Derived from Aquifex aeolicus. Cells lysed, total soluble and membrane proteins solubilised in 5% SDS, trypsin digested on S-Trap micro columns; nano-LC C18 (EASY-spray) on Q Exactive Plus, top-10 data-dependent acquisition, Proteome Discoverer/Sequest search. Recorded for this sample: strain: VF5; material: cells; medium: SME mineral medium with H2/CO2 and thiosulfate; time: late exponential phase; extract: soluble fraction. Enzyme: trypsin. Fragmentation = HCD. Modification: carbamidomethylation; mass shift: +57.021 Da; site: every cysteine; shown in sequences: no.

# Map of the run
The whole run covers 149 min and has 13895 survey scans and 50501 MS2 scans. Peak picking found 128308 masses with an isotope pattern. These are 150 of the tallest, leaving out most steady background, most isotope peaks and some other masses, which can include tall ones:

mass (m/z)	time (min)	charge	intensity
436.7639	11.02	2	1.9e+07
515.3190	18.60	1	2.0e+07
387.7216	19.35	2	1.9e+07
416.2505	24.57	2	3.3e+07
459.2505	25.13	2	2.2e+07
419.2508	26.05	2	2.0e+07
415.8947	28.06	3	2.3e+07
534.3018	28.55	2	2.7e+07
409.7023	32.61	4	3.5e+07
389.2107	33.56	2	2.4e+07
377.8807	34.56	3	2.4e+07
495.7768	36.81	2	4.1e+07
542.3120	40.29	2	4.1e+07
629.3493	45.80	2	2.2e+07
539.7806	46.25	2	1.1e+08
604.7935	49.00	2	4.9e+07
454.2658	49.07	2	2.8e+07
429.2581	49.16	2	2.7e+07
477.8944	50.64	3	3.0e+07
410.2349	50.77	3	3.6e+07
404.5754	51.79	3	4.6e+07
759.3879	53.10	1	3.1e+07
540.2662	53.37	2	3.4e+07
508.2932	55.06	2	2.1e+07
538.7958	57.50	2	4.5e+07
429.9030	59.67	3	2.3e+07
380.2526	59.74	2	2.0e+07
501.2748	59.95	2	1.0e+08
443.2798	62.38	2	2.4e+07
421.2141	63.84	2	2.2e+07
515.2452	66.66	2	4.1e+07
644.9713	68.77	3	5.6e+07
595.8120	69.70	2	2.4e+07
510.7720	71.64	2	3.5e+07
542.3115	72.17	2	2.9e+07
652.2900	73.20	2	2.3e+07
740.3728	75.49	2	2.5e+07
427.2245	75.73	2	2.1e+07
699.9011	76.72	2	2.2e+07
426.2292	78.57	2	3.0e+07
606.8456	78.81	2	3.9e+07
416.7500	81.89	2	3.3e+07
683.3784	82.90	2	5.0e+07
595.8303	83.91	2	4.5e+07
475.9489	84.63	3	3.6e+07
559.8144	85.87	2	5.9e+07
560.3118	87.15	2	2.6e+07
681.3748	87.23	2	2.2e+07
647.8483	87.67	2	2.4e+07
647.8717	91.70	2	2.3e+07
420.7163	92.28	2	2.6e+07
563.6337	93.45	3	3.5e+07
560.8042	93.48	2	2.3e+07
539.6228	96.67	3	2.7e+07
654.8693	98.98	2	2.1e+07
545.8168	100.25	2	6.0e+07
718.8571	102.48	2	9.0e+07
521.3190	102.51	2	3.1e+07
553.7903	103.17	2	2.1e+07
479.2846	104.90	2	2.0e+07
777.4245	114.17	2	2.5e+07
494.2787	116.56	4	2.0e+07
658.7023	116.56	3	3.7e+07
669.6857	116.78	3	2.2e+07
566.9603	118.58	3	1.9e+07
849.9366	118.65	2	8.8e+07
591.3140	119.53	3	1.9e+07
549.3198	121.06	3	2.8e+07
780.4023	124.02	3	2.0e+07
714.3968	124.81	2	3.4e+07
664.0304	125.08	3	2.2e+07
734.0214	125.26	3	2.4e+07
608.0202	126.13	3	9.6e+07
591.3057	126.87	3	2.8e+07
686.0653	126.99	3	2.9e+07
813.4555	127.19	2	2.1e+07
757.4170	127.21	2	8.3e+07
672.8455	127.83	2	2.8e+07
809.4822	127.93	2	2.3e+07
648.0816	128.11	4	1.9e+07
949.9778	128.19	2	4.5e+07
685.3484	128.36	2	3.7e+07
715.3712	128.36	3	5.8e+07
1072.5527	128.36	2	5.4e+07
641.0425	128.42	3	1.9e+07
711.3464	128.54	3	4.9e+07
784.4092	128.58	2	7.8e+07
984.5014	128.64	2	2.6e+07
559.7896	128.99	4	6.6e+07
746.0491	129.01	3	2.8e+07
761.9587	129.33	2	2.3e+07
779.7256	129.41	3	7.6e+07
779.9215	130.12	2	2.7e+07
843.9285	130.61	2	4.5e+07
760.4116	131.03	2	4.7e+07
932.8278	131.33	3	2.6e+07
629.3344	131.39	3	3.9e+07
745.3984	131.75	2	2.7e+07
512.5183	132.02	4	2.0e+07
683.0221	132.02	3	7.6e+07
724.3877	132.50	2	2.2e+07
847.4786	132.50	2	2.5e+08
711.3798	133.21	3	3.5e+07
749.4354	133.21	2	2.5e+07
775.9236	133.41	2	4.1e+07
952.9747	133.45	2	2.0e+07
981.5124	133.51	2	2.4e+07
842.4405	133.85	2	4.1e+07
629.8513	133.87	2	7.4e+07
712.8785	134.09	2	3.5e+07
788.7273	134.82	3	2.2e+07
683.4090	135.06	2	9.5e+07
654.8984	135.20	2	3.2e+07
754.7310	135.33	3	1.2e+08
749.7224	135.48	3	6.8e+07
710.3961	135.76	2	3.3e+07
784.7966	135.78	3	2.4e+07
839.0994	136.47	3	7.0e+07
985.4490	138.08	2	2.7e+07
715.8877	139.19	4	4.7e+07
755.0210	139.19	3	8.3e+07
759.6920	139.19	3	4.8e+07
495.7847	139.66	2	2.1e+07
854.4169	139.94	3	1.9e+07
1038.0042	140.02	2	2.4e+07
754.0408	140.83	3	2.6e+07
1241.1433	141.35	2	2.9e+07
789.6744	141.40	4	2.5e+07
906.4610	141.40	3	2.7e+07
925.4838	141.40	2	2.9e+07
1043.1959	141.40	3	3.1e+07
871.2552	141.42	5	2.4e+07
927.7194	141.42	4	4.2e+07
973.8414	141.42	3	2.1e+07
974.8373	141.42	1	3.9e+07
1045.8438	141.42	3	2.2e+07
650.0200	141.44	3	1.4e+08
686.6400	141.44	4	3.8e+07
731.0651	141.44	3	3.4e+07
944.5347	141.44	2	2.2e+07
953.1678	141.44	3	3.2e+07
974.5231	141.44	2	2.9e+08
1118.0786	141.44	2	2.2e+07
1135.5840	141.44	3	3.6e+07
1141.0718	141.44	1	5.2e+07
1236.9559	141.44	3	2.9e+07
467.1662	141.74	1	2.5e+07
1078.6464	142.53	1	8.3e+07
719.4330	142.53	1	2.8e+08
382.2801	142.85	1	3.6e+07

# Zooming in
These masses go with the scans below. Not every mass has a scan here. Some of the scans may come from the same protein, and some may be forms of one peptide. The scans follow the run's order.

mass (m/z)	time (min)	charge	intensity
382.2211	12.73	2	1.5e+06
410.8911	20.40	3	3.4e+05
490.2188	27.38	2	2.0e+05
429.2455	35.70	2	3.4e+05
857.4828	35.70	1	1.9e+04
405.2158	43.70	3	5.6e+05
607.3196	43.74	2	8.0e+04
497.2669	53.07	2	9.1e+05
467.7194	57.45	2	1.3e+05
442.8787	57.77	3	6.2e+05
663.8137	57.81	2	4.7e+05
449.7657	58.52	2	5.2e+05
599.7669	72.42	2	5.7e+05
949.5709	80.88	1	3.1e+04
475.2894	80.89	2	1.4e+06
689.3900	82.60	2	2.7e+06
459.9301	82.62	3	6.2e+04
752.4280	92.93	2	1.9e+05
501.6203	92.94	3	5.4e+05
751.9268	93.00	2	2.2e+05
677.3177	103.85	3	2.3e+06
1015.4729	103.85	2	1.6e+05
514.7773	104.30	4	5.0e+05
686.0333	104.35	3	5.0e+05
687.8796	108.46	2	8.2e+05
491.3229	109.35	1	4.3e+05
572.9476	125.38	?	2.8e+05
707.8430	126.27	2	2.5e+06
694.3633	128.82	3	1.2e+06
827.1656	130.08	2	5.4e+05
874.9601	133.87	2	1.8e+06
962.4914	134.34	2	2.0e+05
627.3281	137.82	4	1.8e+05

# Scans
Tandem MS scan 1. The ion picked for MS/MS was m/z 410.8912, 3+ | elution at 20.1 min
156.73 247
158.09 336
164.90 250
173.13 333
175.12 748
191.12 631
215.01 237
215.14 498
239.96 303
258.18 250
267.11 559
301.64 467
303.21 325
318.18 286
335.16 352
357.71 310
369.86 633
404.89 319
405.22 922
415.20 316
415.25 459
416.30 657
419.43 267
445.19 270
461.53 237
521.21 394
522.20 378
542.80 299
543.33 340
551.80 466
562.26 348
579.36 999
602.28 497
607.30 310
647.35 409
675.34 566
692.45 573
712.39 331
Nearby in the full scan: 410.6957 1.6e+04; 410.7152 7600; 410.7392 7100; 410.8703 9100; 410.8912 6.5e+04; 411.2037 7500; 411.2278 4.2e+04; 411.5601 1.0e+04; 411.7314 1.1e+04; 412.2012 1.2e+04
Putative peptide: QGSEHLYLKR (0.99)
From: Sulfide dehydrogenase, flavoprotein subunit (fccB', O66600)
Matched peaks: a2 158.09 | y1 175.12 | y2 303.21 | prec-H2O^3 404.89 | prec-NH3^3 405.22 | y6^2 415.25 | y3 416.30 | b5-H2O 521.21 | b5-NH3 522.20 | y9-H2O^2 542.80 | y9^2 551.80 | y4 579.36 | y5 692.45

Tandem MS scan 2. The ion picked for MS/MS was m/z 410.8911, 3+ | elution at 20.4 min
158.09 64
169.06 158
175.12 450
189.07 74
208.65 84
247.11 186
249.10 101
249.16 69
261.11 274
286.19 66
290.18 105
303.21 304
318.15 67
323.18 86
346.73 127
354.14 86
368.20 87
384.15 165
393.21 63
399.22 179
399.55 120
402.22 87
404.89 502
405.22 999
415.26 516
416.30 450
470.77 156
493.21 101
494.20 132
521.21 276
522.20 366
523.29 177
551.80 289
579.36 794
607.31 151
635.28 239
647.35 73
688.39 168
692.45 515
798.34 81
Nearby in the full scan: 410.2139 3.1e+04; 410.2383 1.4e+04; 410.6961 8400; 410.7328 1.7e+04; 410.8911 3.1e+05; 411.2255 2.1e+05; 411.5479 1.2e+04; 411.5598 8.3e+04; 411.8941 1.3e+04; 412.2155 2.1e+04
The same precursor as scan 1 and at about the same time. The peaks in common include that scan's y1, y2, y3, y4, y5, y6^2 and y9^2.
Putative peptide: QGSEHLYLKR (0.99)
From: Sulfide dehydrogenase, flavoprotein subunit (fccB', O66600)
Matched peaks: a2 158.09 | b2-NH3 169.06 | y1 175.12 | y3^2 208.65 | b5-H2O^2 261.11 | y2-NH3 286.19 | y4^2 290.18 | y2 303.21 | y5^2 346.73 | int(SEH) 354.14 | y9^3 368.20 | b4-H2O 384.15 | prec-H2O^3 404.89 | prec-NH3^3 405.22 | y6^2 415.26 | y3 416.30 | y7-H2O^2 470.77 | b5-H2O 521.21 | b5-NH3 522.20 | y8^2 523.29 | y9^2 551.80 | y4 579.36 | b6-NH3 635.28 | y5 692.45 | b7-NH3 798.34

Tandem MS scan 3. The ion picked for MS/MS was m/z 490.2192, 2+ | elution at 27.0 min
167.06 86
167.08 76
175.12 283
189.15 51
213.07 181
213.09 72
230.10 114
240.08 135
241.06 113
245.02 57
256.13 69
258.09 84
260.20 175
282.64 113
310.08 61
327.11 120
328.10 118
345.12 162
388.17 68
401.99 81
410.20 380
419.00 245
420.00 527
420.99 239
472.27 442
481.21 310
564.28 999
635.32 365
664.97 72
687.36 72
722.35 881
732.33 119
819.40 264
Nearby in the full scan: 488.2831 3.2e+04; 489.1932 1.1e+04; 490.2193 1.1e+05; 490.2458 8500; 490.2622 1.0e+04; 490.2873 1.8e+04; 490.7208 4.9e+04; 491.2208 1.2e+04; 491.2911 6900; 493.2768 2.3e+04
Putative peptide: CPSAPYER (0.99)
From: Sulfide dehydrogenase, flavoprotein subunit (fccB', O66600)
Matched peaks: y1 175.12 | a2 230.10 | b2-H2O 240.08 | int(PSA) 256.13 | b2 258.09 | y4^2 282.64 | b3-H2O 327.11 | b3 345.12 | y7^2 410.20 | prec-H2O^2 481.21 | y4 564.28 | y5 635.32 | y6 722.35 | y7 819.40

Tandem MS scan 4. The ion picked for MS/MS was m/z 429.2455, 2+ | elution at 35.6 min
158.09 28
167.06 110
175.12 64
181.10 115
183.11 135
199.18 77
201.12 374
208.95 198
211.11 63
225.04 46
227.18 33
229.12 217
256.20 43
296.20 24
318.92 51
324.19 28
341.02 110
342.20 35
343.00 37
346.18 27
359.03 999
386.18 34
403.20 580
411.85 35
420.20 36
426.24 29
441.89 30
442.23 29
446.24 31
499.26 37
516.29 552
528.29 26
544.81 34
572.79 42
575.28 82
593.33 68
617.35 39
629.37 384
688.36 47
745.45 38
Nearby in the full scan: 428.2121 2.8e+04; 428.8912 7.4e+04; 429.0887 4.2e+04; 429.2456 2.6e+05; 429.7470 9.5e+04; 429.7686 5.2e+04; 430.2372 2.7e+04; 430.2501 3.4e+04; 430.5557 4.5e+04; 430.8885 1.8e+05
Putative peptide: EVILGNGR (0.99)
From: Sulfide dehydrogenase, flavoprotein subunit (fccB', O66600)
Matched peaks: y1-NH3 158.09 | y1 175.12 | int(IL-CO) 199.18 | a2 201.12 | b2-H2O 211.11 | int(IL) 227.18 | b2 229.12 | b3-H2O 324.19 | b3 342.20 | y3 346.18 | y4-NH3 386.18 | y4 403.20 | y5-NH3 499.26 | y5 516.29 | y6 629.37

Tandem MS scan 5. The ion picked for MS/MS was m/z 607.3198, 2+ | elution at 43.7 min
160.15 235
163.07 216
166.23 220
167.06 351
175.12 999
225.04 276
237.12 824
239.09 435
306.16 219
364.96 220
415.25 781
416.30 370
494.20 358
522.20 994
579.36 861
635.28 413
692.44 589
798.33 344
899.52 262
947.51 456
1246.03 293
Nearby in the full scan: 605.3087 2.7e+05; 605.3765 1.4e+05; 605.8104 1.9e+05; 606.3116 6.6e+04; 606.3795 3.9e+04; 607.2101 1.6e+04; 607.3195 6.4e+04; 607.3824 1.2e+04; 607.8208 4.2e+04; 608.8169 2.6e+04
Relative to scan 2, the neutral mass is about 17.03 Da lighter. Recurring here: scan 2's y1, y3, y4, y5 and y6^2.
Putative peptide: [Gln->pyro-Glu]-QGSEHLYLKR (0.99)
From: Sulfide dehydrogenase, flavoprotein subunit (fccB', O66600)
Matched peaks: y1 175.12 | y6^2 415.25 | y3 416.30 | a5 494.20 | b5 522.20 | y4 579.36 | b6 635.28 | y5 692.44 | b7 798.33

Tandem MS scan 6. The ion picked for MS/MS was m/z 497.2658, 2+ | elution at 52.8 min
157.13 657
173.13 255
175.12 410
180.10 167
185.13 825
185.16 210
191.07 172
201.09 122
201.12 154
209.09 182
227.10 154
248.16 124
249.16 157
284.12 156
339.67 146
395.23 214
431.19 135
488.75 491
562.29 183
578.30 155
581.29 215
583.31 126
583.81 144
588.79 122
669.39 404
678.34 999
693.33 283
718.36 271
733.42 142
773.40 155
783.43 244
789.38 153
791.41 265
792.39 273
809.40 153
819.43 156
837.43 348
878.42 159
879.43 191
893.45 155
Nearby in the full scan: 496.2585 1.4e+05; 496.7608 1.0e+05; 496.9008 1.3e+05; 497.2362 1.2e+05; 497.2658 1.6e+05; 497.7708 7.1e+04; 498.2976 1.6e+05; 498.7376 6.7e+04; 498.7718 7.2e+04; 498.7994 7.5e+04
Putative peptide: RYIEWAR (0.60); alternatively VTVDQFQR isolated at M+1 (0.10); alternatively anything else (0.30)
From: Sulfide dehydrogenase, flavoprotein subunit (fccB', O66600), if the peptide is right
Matched peaks for the first candidate: y1 175.12 | prec-NH3^2 488.75 | b4 562.29 | a6 791.41 | b6 819.43 | y6 837.43

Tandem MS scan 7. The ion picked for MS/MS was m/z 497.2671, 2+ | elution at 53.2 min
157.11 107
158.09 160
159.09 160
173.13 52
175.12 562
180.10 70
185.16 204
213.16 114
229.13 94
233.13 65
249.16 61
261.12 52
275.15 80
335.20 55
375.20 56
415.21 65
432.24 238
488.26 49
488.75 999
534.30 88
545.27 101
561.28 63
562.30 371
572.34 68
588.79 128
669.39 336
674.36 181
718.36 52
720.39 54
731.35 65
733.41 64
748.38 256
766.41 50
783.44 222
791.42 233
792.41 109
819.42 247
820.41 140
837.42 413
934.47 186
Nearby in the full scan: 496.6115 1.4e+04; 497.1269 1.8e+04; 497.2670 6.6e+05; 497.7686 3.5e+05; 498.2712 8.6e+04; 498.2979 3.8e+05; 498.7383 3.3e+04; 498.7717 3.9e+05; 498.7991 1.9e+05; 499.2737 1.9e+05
Putative peptide: RYIEWAR (0.99)
From: Sulfide dehydrogenase, flavoprotein subunit (fccB', O66600)
Matched peaks: y1-H2O 157.11 | y1-NH3 158.09 | imm(W) 159.09 | y1 175.12 | y2-NH3 229.13 | y3-NH3 415.21 | y3 432.24 | prec-H2O^2 488.26 | prec-NH3^2 488.75 | a4 534.30 | b4-NH3 545.27 | y4 561.28 | b4 562.30 | y5 674.36 | a5 720.39 | b5-NH3 731.35 | b5 748.38 | a6 791.42 | b6 819.42 | y6 837.42

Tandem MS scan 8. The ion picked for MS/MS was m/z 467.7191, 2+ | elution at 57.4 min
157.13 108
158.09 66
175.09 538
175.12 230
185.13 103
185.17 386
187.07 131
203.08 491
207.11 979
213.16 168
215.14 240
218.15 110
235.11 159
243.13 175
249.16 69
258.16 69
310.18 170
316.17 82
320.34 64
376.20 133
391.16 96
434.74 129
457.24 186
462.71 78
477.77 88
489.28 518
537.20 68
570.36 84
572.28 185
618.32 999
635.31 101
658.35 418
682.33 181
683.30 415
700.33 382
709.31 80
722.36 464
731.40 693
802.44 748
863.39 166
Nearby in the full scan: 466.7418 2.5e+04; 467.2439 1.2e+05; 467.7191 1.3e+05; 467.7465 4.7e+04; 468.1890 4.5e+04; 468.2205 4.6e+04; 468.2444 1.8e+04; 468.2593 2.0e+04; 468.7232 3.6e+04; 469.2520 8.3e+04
Putative peptide: AYQDFYK (0.99)
From: Sulfide dehydrogenase, flavoprotein subunit (fccB', O66600)
Matched peaks: a2 207.11 | b2 235.11 | y2 310.18 | int(QDF) 391.16 | y3 457.24 | y4 572.28 | y5-H2O 682.33 | y5-NH3 683.30 | y5 700.33 | y6 863.39
Probable second peptide in the scan: MAIELNSR (2+), giving y1 175.12 | b2 203.08 | b3 316.17 | y3 376.20 | y4 489.28 | y5 618.32 | y6 731.40

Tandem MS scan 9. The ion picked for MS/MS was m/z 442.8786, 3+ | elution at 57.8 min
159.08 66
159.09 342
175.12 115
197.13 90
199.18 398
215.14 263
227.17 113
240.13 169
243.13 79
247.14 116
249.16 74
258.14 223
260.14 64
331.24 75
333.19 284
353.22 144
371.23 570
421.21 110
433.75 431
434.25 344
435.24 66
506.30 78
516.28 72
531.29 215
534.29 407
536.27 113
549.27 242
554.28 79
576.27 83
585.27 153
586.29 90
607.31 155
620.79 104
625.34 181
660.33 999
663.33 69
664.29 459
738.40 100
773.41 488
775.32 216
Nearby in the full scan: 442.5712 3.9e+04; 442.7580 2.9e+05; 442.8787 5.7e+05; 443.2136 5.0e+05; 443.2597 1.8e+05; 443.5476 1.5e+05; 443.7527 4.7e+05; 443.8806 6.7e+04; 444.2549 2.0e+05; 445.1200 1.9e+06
Putative peptide: KEIYEDDTWK (0.98)
From: Sulfide dehydrogenase, flavoprotein subunit (fccB', O66600)
Matched peaks: imm(W) 159.09 | int(EI-CO) 215.14 | b2-H2O 240.13 | int(EI) 243.13 | b2 258.14 | y2 333.19 | b3-H2O 353.22 | b3 371.23 | a4 506.30 | b4-H2O 516.28 | b4 534.29 | y4 549.27 | b5 663.33 | y5 664.29 | y6-H2O 775.32

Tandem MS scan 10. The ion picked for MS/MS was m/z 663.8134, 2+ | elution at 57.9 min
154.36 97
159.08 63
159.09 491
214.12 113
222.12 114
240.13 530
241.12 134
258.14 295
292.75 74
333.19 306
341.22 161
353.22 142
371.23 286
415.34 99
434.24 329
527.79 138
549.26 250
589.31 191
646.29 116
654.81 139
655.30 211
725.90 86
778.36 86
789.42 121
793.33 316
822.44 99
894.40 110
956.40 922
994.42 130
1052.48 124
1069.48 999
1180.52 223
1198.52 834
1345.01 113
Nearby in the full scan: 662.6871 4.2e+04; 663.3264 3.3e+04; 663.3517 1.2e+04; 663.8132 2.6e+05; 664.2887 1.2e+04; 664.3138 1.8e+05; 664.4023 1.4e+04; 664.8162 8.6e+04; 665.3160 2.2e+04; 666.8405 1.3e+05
The same neutral mass as scan 9, at another charge and at about the same time. Shared peaks include that scan's b2, b3, y2 and y4.
Putative peptide: KEIYEDDTWK (0.99)
From: Sulfide dehydrogenase, flavoprotein subunit (fccB', O66600)
Matched peaks: imm(W) 159.09 | b2-H2O 240.13 | b2-NH3 241.12 | b2 258.14 | y2 333.19 | b3-H2O 353.22 | b3 371.23 | y3 434.24 | y4 549.26 | prec-H2O^2 654.81 | prec-NH3^2 655.30 | b6 778.36 | y6 793.33 | y7 956.40 | b8 994.42 | y8 1069.48 | b9 1180.52 | y9 1198.52

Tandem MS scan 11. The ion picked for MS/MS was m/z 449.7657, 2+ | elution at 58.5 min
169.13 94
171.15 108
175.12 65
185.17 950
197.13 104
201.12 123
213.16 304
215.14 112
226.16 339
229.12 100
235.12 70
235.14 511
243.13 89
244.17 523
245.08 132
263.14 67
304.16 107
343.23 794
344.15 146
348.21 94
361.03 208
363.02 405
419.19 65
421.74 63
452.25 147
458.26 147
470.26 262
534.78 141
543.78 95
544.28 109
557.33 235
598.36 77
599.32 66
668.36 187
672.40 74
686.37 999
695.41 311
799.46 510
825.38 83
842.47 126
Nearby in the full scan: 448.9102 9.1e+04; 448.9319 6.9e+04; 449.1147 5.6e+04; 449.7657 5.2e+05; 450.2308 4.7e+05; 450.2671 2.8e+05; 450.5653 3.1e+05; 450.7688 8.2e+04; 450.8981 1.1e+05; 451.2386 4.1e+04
Putative peptide: VLEVDPVK (0.98)
From: Sulfide dehydrogenase, flavoprotein subunit (fccB', O66600)
Matched peaks: int(PV-CO) 169.13 | a2 185.17 | int(PV) 197.13 | int(EV-CO) 201.12 | b2 213.16 | int(LE-CO) 215.14 | int(EV) 229.12 | int(LE) 243.13 | y3 343.23 | int(EVD) 344.15 | y4 458.26 | y5 557.33 | y6-H2O 668.36 | y6 686.37 | y7 799.46
Probable second peptide in the scan: YVEDFPKPEPK (3+), giving y2 244.17 | b2 263.14 | y4 470.26 | y5 598.36 | y6 695.41 | y7 842.47

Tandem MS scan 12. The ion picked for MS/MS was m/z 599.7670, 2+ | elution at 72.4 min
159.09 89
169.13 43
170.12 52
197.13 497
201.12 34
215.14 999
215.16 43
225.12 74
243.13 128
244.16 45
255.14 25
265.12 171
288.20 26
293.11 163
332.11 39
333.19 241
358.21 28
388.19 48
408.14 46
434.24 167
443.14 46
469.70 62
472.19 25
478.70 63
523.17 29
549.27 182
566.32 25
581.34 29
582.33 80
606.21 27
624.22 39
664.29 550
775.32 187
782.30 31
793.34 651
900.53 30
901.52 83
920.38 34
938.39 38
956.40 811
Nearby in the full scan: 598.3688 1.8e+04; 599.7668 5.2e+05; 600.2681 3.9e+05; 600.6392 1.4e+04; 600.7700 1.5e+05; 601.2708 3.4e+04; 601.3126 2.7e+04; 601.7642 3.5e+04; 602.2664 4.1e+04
Relative to scan 10, this peptide measures about 128.09 Da lighter. Recurring here: that scan's y2, y3, y4, y6 and y7. Moved by the same mass: scan 10's b3 to 243.13 (b2 here).
Putative peptide: EIYEDDTWK (0.99)
From: Sulfide dehydrogenase, flavoprotein subunit (fccB', O66600)
Matched peaks: imm(W) 159.09 | a2 215.14 | b2-H2O 225.12 | b2 243.13 | int(YE-CO) 265.12 | int(YE) 293.11 | int(DDT) 332.11 | y2 333.19 | b3-H2O 388.19 | int(YED) 408.14 | y3 434.24 | y7-H2O^2 469.70 | y7^2 478.70 | int(YEDD) 523.17 | y4 549.27 | y5 664.29 | y6-H2O 775.32 | y6 793.34 | y7-H2O 938.39 | y7 956.40

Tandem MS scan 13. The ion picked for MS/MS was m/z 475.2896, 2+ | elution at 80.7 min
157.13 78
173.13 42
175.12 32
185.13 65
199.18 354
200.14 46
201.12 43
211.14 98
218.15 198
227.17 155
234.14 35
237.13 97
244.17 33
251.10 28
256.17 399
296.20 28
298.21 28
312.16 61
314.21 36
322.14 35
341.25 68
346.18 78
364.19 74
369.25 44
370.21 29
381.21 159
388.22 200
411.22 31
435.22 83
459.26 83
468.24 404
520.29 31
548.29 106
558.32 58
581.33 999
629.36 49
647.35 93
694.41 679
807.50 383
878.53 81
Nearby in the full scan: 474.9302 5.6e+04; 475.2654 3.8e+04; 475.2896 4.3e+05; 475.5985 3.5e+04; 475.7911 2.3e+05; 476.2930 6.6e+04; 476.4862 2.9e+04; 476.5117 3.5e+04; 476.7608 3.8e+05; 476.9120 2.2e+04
Putative peptide: AALILSYAK (0.99)
From: Sulfide dehydrogenase, flavoprotein subunit (fccB', O66600)
Matched peaks: int(AL-CO) 157.13 | int(AL) 185.13 | int(LI-CO) 199.18 | y2-H2O 200.14 | y2-NH3 201.12 | y2 218.15 | int(LI) 227.17 | int(SY) 251.10 | b3 256.17 | int(ILS-H2O) 296.20 | int(ALI) 298.21 | int(ILS) 314.21 | int(SYA) 322.14 | a4 341.25 | y3-NH3 364.19 | b4 369.25 | y3 381.21 | int(LSYA) 435.22 | y4 468.24 | y5 581.33 | y6 694.41 | y7 807.50 | y8 878.53

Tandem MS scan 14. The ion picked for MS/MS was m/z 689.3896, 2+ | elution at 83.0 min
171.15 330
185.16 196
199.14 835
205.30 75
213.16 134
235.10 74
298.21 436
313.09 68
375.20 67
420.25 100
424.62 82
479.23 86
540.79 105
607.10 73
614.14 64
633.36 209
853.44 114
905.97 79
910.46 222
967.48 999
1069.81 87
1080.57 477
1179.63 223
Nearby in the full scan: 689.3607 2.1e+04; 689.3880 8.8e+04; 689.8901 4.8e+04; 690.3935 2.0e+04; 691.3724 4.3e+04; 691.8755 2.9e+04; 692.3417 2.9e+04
Putative peptide: VVVLGGGYGGVTTAK (0.99)
From: Sulfide dehydrogenase, flavoprotein subunit (fccB', O66600)
Matched peaks: a2 171.15 | int(VL-CO) 185.16 | b2 199.14 | int(VL) 213.16 | b3 298.21 | y4 420.25 | y12^2 540.79 | y7 633.36 | y9 853.44 | y10 910.46 | y11 967.48 | y12 1080.57 | y13 1179.63

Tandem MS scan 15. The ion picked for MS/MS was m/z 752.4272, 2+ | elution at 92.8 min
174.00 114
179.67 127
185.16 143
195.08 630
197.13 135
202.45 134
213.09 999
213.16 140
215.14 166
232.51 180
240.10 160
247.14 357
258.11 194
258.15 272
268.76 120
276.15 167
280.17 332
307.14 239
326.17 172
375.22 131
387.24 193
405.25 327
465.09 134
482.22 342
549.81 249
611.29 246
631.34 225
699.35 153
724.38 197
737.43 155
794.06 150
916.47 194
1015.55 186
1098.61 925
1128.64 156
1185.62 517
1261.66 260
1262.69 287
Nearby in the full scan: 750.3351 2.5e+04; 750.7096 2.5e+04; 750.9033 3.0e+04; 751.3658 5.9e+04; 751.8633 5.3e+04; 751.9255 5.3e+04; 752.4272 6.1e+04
Putative peptide: KLYPDAEVVLVEK isolated at M+1 (0.99)
From: Sulfide dehydrogenase, flavoprotein subunit (fccB', O66600)
Matched peaks: y2-H2O 258.15 | y2 276.15 | y3 375.22 | b3-H2O 387.24 | b3 405.25 | y10^2 549.81 | y11^2 631.34 | b8 916.47 | b9 1015.55 | y10 1098.61 | b10 1128.64 | y11 1261.66

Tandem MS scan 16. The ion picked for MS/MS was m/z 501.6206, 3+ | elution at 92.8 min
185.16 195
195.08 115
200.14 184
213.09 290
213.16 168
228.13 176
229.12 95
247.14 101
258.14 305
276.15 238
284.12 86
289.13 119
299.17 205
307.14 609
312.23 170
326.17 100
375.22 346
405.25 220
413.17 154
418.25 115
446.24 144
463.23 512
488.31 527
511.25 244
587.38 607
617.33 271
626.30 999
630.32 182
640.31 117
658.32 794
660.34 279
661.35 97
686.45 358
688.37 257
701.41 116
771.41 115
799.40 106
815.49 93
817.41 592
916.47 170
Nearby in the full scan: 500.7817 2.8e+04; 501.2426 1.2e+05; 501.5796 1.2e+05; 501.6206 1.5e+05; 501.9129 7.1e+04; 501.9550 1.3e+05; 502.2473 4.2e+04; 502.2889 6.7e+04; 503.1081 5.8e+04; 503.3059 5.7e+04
Putative peptide: KLYPDAEVVLVEK (0.99)
From: Sulfide dehydrogenase, flavoprotein subunit (fccB', O66600)
Matched peaks: y2-H2O 258.14 | y2 276.15 | int(PDA) 284.12 | int(VVL) 312.23 | y3 375.22 | b3 405.25 | int(PDAE) 413.17 | y4 488.31 | y5 587.38 | b5 617.33 | y6 686.45 | b6 688.37 | b7-H2O 799.40 | y7 815.49 | b7 817.41 | b8 916.47

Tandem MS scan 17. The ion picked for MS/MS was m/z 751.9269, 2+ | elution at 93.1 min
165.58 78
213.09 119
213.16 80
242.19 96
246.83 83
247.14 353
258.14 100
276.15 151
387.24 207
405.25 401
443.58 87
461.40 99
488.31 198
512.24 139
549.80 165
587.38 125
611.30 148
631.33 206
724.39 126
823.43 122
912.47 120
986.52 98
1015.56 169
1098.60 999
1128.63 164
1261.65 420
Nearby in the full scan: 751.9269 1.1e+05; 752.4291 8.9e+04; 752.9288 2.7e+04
Same neutral mass as scan 16, at another charge and at about the same time. The peaks in common include scan 16's b3, y2, y4 and y5.
Putative peptide: KLYPDAEVVLVEK (0.99)
From: Sulfide dehydrogenase, flavoprotein subunit (fccB', O66600)
Matched peaks: int(PD) 213.09 | int(VL) 213.16 | b2 242.19 | y2-H2O 258.14 | y2 276.15 | b3-H2O 387.24 | b3 405.25 | y4 488.31 | int(PDAEV) 512.24 | y10^2 549.80 | y5 587.38 | int(PDAEVV) 611.30 | y11^2 631.33 | b9 1015.56 | y10 1098.60 | b10 1128.63

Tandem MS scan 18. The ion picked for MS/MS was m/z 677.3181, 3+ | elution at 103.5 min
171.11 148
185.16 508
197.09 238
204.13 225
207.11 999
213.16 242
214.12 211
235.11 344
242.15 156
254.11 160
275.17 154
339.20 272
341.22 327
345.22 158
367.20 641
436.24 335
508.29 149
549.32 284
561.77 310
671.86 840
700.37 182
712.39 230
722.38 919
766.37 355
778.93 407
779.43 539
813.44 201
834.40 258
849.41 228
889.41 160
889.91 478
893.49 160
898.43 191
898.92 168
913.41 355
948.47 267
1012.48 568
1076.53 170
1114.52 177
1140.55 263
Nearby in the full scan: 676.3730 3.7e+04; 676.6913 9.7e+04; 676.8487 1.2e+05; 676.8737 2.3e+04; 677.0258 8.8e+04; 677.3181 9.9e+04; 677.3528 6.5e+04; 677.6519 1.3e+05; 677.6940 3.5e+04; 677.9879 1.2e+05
Putative peptide: AYQDFYKDDATYLTSTK (0.90)
From: Sulfide dehydrogenase, flavoprotein subunit (fccB', O66600)
Matched peaks: a2 207.11 | b2 235.11 | y4 436.24 | y5 549.32 | y6 712.39 | y7 813.44 | y14^2 834.40 | y15-H2O^2 889.41 | y15-NH3^2 889.91 | y15^2 898.43 | y10 1114.52

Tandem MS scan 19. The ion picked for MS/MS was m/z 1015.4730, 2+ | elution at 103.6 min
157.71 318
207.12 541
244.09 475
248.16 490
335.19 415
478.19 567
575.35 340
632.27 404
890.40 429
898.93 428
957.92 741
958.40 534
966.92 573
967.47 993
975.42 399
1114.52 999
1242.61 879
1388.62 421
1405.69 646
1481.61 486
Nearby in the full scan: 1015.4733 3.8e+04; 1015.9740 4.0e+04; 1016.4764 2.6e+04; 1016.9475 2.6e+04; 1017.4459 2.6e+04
Putative peptide: AYQDFYKDDATYLTSTK (0.90)
From: Sulfide dehydrogenase, flavoprotein subunit (fccB', O66600)
Matched peaks: int(QD) 244.09 | y2 248.16 | y3 335.19 | b4 478.19 | y10 1114.52 | y11 1242.61 | y12 1405.69 | b12 1481.61

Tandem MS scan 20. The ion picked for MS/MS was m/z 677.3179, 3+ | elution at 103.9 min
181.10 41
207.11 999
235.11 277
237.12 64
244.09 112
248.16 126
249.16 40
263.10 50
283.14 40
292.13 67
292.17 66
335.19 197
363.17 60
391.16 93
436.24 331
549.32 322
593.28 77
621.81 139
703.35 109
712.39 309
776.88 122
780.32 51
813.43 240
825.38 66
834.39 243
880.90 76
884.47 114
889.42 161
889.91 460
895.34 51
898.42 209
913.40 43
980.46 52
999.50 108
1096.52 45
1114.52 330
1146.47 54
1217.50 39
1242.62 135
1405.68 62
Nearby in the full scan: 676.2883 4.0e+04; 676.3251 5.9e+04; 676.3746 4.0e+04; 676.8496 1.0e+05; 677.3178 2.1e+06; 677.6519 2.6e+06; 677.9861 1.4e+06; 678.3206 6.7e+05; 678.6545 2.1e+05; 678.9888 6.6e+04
The same neutral mass as scan 19, at another charge and at about the same time. Shared peaks include scan 19's y2, y3, y10, y11 and y12.
Putative peptide: AYQDFYKDDATYLTSTK (0.99)
From: Sulfide dehydrogenase, flavoprotein subunit (fccB', O66600)
Matched peaks: a2 207.11 | b2 235.11 | int(QD) 244.09 | y2 248.16 | int(DF) 263.10 | int(YQ) 292.13 | int(YK) 292.17 | y3 335.19 | b3 363.17 | int(QDF) 391.16 | y4 436.24 | y5 549.32 | y11^2 621.81 | y12^2 703.35 | y6 712.39 | y13^2 776.88 | y7 813.43 | y14-H2O^2 825.38 | y14^2 834.39 | y8 884.47 | y15-H2O^2 889.42 | y15-NH3^2 889.91 | y15^2 898.42 | y9 999.50 | y10-H2O 1096.52 | y10 1114.52 | b9 1146.47 | b10 1217.50 | y11 1242.62 | y12 1405.68

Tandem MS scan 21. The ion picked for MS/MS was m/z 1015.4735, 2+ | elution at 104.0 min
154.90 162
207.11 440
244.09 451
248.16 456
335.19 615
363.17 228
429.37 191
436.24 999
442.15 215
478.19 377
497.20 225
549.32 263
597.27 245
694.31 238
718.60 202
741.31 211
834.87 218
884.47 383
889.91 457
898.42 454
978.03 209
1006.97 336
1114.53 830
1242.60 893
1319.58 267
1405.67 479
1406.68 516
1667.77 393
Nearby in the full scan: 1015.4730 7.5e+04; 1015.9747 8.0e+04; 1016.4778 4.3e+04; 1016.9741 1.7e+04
The same neutral mass as scan 18, at another charge and at about the same time. Shared peaks include that scan's y4, y5, y10 and y15^2.
Putative peptide: AYQDFYKDDATYLTSTK (0.99)
From: Sulfide dehydrogenase, flavoprotein subunit (fccB', O66600)
Matched peaks: a2 207.11 | int(QD) 244.09 | y2 248.16 | y3 335.19 | b3 363.17 | y4 436.24 | b4 478.19 | y5 549.32 | b12^2 741.31 | y8 884.47 | y15-NH3^2 889.91 | y15^2 898.42 | prec-NH3^2 1006.97 | y10 1114.53 | y11 1242.60 | y12 1405.67 | y12 M+1 1406.68 | y14 1667.77

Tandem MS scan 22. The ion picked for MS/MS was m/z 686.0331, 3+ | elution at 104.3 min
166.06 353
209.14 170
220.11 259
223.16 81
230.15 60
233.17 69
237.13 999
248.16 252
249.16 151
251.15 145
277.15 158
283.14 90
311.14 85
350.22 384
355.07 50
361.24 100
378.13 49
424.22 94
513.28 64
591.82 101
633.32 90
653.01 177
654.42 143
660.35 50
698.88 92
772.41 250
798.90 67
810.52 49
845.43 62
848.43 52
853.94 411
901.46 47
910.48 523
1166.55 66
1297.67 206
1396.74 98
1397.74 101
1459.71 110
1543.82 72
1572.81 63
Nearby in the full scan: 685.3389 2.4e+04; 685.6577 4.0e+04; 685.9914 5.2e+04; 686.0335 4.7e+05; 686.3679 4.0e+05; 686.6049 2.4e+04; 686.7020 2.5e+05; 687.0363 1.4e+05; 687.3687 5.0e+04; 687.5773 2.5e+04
Putative peptide: VHLYFVDENERPPVLTK (0.99)
From: Sulfide dehydrogenase, flavoprotein subunit (fccB', O66600)
Matched peaks: a2 209.14 | int(HL-CO) 223.16 | y2-H2O 230.15 | b2 237.13 | y2 248.16 | int(LY-CO) 249.16 | int(HL) 251.15 | int(LY) 277.15 | int(YF-CO) 283.14 | int(YF) 311.14 | b3 350.22 | y3 361.24 | int(LYF) 424.22 | b4 513.28 | y10^2 591.82 | y16^3 653.01 | y6 654.42 | b5 660.35 | y12^2 698.88 | y13^2 772.41 | b13^2 798.90 | y7 810.52 | y14-NH3^2 845.43 | b14^2 848.43 | y14^2 853.94 | y15^2 910.48 | y11 1297.67 | y12 1396.74 | y12 M+1 1397.74 | y13 1543.82

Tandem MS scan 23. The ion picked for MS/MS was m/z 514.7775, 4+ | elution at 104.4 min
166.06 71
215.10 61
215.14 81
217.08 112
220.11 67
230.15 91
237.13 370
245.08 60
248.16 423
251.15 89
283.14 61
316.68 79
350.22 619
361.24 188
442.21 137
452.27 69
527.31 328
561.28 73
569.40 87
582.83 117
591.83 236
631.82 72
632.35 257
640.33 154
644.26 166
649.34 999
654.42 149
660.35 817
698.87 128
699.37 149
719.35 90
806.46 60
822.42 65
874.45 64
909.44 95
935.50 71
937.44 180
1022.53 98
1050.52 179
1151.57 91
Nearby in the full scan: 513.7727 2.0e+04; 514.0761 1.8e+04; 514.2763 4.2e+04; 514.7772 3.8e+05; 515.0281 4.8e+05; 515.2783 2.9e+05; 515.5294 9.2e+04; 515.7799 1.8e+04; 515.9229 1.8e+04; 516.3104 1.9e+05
The same neutral mass as scan 22, at another charge and at about the same time. Shared peaks include that scan's b2, b3, b5, y2, y3, y6, y10^2 and y12^2.
Putative peptide: VHLYFVDENERPPVLTK (0.99)
From: Sulfide dehydrogenase, flavoprotein subunit (fccB', O66600)
Matched peaks: int(VD) 215.10 | int(LT) 215.14 | int(DE-CO) 217.08 | y2-H2O 230.15 | b2 237.13 | int(DE) 245.08 | y2 248.16 | int(HL) 251.15 | b3 350.22 | y3 361.24 | y9^2 527.31 | int(HLYF) 561.28 | y10-H2O^2 582.83 | y10^2 591.83 | a5 632.35 | y11-H2O^2 640.33 | y11^2 649.34 | y6 654.42 | b5 660.35 | y12^2 698.87 | y12^2 M+1 699.37 | b7 874.45

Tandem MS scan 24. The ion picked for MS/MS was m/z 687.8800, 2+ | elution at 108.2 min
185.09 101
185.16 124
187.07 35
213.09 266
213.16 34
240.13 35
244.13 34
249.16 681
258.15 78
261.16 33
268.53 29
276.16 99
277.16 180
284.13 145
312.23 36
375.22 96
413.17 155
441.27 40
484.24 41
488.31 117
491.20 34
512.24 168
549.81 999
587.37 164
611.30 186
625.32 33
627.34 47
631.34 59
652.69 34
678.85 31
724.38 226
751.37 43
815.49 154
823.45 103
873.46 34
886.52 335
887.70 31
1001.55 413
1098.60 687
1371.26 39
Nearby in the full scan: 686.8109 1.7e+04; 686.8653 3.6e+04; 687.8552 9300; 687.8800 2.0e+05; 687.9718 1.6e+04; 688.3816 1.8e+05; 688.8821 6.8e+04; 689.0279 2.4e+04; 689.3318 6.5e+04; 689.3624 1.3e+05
Against scan 17, the neutral mass is about 128.09 Da lighter. Shared peaks include scan 17's y2, y4, y5, y10, y10^2 and y11^2. Moved by the same mass: scan 17's b3 to 277.16 (b2 here).
Putative peptide: LYPDAEVVLVEK (0.99)
From: Sulfide dehydrogenase, flavoprotein subunit (fccB', O66600)
Matched peaks: int(PD-CO) 185.09 | int(VL-CO) 185.16 | int(DA) 187.07 | int(PD) 213.09 | int(VL) 213.16 | a2 249.16 | y2-H2O 258.15 | y2 276.16 | b2 277.16 | int(PDA) 284.13 | int(VVL) 312.23 | y3 375.22 | int(PDAE) 413.17 | int(EVVL) 441.27 | y4 488.31 | int(PDAEV) 512.24 | y10^2 549.81 | y5 587.37 | int(PDAEVV) 611.30 | y11^2 631.34 | y7 815.49 | y8 886.52 | y9 1001.55 | y10 1098.60

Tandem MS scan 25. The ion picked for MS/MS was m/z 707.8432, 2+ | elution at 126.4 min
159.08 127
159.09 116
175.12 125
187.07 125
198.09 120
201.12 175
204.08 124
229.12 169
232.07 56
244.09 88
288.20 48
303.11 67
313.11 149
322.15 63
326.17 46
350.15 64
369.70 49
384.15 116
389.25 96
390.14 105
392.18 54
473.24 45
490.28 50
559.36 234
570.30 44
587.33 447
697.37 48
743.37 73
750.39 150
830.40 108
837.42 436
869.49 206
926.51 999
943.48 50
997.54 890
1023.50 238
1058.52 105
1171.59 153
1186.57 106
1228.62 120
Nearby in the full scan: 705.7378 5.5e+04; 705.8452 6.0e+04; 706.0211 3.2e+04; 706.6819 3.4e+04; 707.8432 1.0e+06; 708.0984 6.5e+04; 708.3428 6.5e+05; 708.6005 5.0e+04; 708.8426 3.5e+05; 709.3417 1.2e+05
Putative peptide: EVYWSYPPAFR (0.99)
From: Sulfide dehydrogenase, flavoprotein subunit (fccB', O66600)
Matched peaks: imm(W) 159.09 | y1 175.12 | a2 201.12 | b2 229.12 | b3 392.18 | y4 490.28 | y5-NH3 570.30 | y5 587.33 | y6 750.39 | y7 837.42 | y8 1023.50 | y9 1186.57

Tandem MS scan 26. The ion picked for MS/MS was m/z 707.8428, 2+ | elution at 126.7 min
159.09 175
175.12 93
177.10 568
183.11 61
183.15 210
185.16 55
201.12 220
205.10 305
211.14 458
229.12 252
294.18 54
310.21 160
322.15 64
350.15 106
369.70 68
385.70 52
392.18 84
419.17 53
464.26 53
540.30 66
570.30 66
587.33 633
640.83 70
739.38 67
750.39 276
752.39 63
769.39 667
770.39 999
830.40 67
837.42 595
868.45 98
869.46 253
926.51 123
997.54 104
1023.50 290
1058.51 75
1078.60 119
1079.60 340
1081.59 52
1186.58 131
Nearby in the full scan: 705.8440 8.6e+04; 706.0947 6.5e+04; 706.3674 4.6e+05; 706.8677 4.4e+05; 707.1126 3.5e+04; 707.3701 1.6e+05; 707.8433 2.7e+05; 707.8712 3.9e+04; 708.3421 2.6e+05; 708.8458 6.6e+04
Same precursor as scan 25 and at about the same time. Shared peaks include scan 25's b2, b3, y1, y5, y6, y7 and y8.
Putative peptide: EVYWSYPPAFR (0.99)
From: Sulfide dehydrogenase, flavoprotein subunit (fccB', O66600)
Matched peaks: imm(W) 159.09 | y1 175.12 | a2 201.12 | b2 229.12 | b3 392.18 | y5-NH3 570.30 | y5 587.33 | y6 750.39 | y7 837.42 | y8 1023.50

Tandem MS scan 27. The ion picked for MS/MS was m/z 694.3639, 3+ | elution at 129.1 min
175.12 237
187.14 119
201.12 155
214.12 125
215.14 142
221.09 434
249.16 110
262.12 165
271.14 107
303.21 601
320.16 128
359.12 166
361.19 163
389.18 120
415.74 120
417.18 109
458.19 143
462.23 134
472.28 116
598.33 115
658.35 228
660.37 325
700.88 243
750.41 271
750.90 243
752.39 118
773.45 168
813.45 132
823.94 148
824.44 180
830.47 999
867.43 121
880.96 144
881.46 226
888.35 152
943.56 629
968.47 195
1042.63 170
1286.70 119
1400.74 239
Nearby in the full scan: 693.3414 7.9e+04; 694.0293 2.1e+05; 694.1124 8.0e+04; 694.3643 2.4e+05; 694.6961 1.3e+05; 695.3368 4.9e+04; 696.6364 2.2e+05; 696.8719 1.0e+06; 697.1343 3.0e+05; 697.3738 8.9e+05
Putative peptide: YGVNFVNDEVIGIELDKR isolated at M+1 (0.99)
From: Sulfide dehydrogenase, flavoprotein subunit (fccB', O66600)
Matched peaks: y1 175.12 | int(VN) 214.12 | b2 221.09 | int(NF) 262.12 | int(GVN) 271.14 | y2 303.21 | b3 320.16 | int(NDE) 359.12 | int(VNF) 361.19 | y7^2 415.74 | b4-NH3 417.18 | int(VNDE) 458.19 | y8^2 472.28 | y5 660.37 | y12^2 700.88 | y13^2 750.41 | y6 773.45 | y7-NH3 813.45 | y14^2 823.94 | y14^2 M+1 824.44 | y7 830.47 | y15^2 880.96 | y15^2 M+1 881.46 | y8 943.56 | y9 1042.63 | y11 1286.70 | y12 1400.74

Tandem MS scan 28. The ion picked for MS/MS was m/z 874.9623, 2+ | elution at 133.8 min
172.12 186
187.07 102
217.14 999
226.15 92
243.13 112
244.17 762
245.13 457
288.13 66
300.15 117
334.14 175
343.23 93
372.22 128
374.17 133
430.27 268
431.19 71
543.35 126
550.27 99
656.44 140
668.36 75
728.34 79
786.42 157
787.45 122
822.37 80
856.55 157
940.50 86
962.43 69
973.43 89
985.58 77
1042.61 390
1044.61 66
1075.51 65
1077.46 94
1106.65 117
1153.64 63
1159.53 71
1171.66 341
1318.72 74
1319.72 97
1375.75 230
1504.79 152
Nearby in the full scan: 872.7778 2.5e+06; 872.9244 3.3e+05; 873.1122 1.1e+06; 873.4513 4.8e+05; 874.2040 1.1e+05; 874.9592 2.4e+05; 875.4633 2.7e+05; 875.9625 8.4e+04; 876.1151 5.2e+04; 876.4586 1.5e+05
Putative peptide: MLEGFEGESILISVPK (0.99)
From: Sulfide dehydrogenase, flavoprotein subunit (fccB', O66600)
Matched peaks: int(EG) 187.07 | a2 217.14 | y2-H2O 226.15 | int(LE) 243.13 | y2 244.17 | b2 245.13 | int(LEG) 300.15 | int(EGF) 334.14 | y3 343.23 | b3 374.17 | y4 430.27 | b4 431.19 | y5 543.35 | y6 656.44 | y8 856.55 | y9 985.58 | y10 1042.61 | y11-H2O 1153.64 | y11 1171.66 | y12 1318.72 | y12 M+1 1319.72 | y13 1375.75 | y14 1504.79

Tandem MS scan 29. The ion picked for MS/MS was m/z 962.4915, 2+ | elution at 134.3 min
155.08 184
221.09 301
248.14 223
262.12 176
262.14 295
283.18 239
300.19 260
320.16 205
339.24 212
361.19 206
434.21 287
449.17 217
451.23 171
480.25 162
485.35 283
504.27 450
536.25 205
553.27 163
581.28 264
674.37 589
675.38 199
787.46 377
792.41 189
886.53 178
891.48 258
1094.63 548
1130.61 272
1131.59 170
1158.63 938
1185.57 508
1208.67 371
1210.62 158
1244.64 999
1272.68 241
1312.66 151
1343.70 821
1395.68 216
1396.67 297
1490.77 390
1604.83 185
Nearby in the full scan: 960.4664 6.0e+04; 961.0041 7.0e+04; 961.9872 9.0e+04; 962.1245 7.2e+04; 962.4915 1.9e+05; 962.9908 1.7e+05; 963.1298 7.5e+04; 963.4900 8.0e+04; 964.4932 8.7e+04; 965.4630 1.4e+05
Putative peptide: YGVNFVNDEVIGIELDK (0.99)
From: Sulfide dehydrogenase, flavoprotein subunit (fccB', O66600)
Matched peaks: b2 221.09 | int(NF) 262.12 | y2 262.14 | b3 320.16 | int(VNF) 361.19 | b4 434.21 | y4 504.27 | a5 553.27 | b5 581.28 | y6 674.37 | y7 787.46 | y8 886.53 | y10 1130.61 | y11 1244.64 | y12 1343.70 | y13 1490.77 | y14 1604.83

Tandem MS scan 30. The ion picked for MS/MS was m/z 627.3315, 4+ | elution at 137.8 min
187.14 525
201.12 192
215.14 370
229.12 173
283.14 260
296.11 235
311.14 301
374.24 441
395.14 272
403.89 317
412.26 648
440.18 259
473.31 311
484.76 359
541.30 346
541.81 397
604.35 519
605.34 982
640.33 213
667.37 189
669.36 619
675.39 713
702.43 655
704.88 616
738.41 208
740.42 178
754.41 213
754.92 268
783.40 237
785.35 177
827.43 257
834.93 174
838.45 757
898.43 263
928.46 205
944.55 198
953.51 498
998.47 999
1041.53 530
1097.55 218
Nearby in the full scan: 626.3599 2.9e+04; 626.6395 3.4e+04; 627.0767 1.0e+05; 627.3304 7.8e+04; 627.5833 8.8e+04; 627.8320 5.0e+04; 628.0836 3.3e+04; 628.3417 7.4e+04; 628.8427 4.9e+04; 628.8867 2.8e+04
Putative peptide: KKPWEGELIQQAVCYAMVNLK isolated at M+1 (0.99)
From: Sulfide dehydrogenase, flavoprotein subunit (fccB', O66600)
Matched peaks: y3 374.24 | int(CYA) 395.14 | b10^3 403.89 | y4 473.31 | b8^2 484.76 | b9^2 541.30 | b9^2 M+1 541.81 | y5 604.35 | b10^2 605.34 | b5 669.36 | y6 675.39 | b12^2 704.88 | b13^2 754.41 | b13^2 M+1 754.92 | y7 838.45 | y8 998.47 | y9 1097.55

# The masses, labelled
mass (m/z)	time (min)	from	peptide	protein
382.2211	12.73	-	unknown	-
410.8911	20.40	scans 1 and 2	QGSEHLYLKR	fccB'
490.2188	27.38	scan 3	CPSAPYER	fccB'
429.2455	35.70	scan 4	EVILGNGR	fccB'
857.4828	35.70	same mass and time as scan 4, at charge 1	EVILGNGR	fccB'
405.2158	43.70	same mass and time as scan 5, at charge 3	[Gln->pyro-Glu]-QGSEHLYLKR	fccB'
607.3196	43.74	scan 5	[Gln->pyro-Glu]-QGSEHLYLKR	fccB'
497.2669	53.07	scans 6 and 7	RYIEWAR	fccB'
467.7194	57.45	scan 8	AYQDFYK	fccB'
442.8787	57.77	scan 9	KEIYEDDTWK	fccB'
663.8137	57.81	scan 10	KEIYEDDTWK	fccB'
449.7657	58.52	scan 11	VLEVDPVK	fccB'
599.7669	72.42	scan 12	EIYEDDTWK	fccB'
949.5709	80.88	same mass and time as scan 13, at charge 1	AALILSYAK	fccB'
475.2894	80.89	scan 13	AALILSYAK	fccB'
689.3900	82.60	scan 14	VVVLGGGYGGVTTAK	fccB'
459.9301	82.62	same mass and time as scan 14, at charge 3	VVVLGGGYGGVTTAK	fccB'
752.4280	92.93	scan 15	KLYPDAEVVLVEK isolated at M+1	fccB'
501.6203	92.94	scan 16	KLYPDAEVVLVEK	fccB'
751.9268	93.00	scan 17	KLYPDAEVVLVEK	fccB'
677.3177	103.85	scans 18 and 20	AYQDFYKDDATYLTSTK	fccB'
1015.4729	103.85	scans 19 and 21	AYQDFYKDDATYLTSTK	fccB'
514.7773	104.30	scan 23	VHLYFVDENERPPVLTK	fccB'
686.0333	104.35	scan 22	VHLYFVDENERPPVLTK	fccB'
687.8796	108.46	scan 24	LYPDAEVVLVEK	fccB'
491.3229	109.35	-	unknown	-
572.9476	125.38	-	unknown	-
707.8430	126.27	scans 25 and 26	EVYWSYPPAFR	fccB'
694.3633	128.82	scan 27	YGVNFVNDEVIGIELDKR isolated at M+1	fccB'
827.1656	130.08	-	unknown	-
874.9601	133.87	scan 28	MLEGFEGESILISVPK	fccB'
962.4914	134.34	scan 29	YGVNFVNDEVIGIELDK	fccB'
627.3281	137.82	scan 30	KKPWEGELIQQAVCYAMVNLK isolated at M+1	fccB'

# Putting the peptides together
- Scans 1, 2, 3, 4, 5, 7, 8, 9, 10, 11, 12, 13, 14, 15, 16, 17, 18, 19, 20, 21, 22, 23, 24, 25, 26, 27, 28, 29 and 30: 19 peptides of Sulfide dehydrogenase, flavoprotein subunit (fccB', O66600). These scans cover residues 38-52, 56-68, 102-127, 151-187, 192-208, 214-230, 235-259, 348-368, 388-397 and 403-409 of its 417 residues. Scan 6 may belong here too.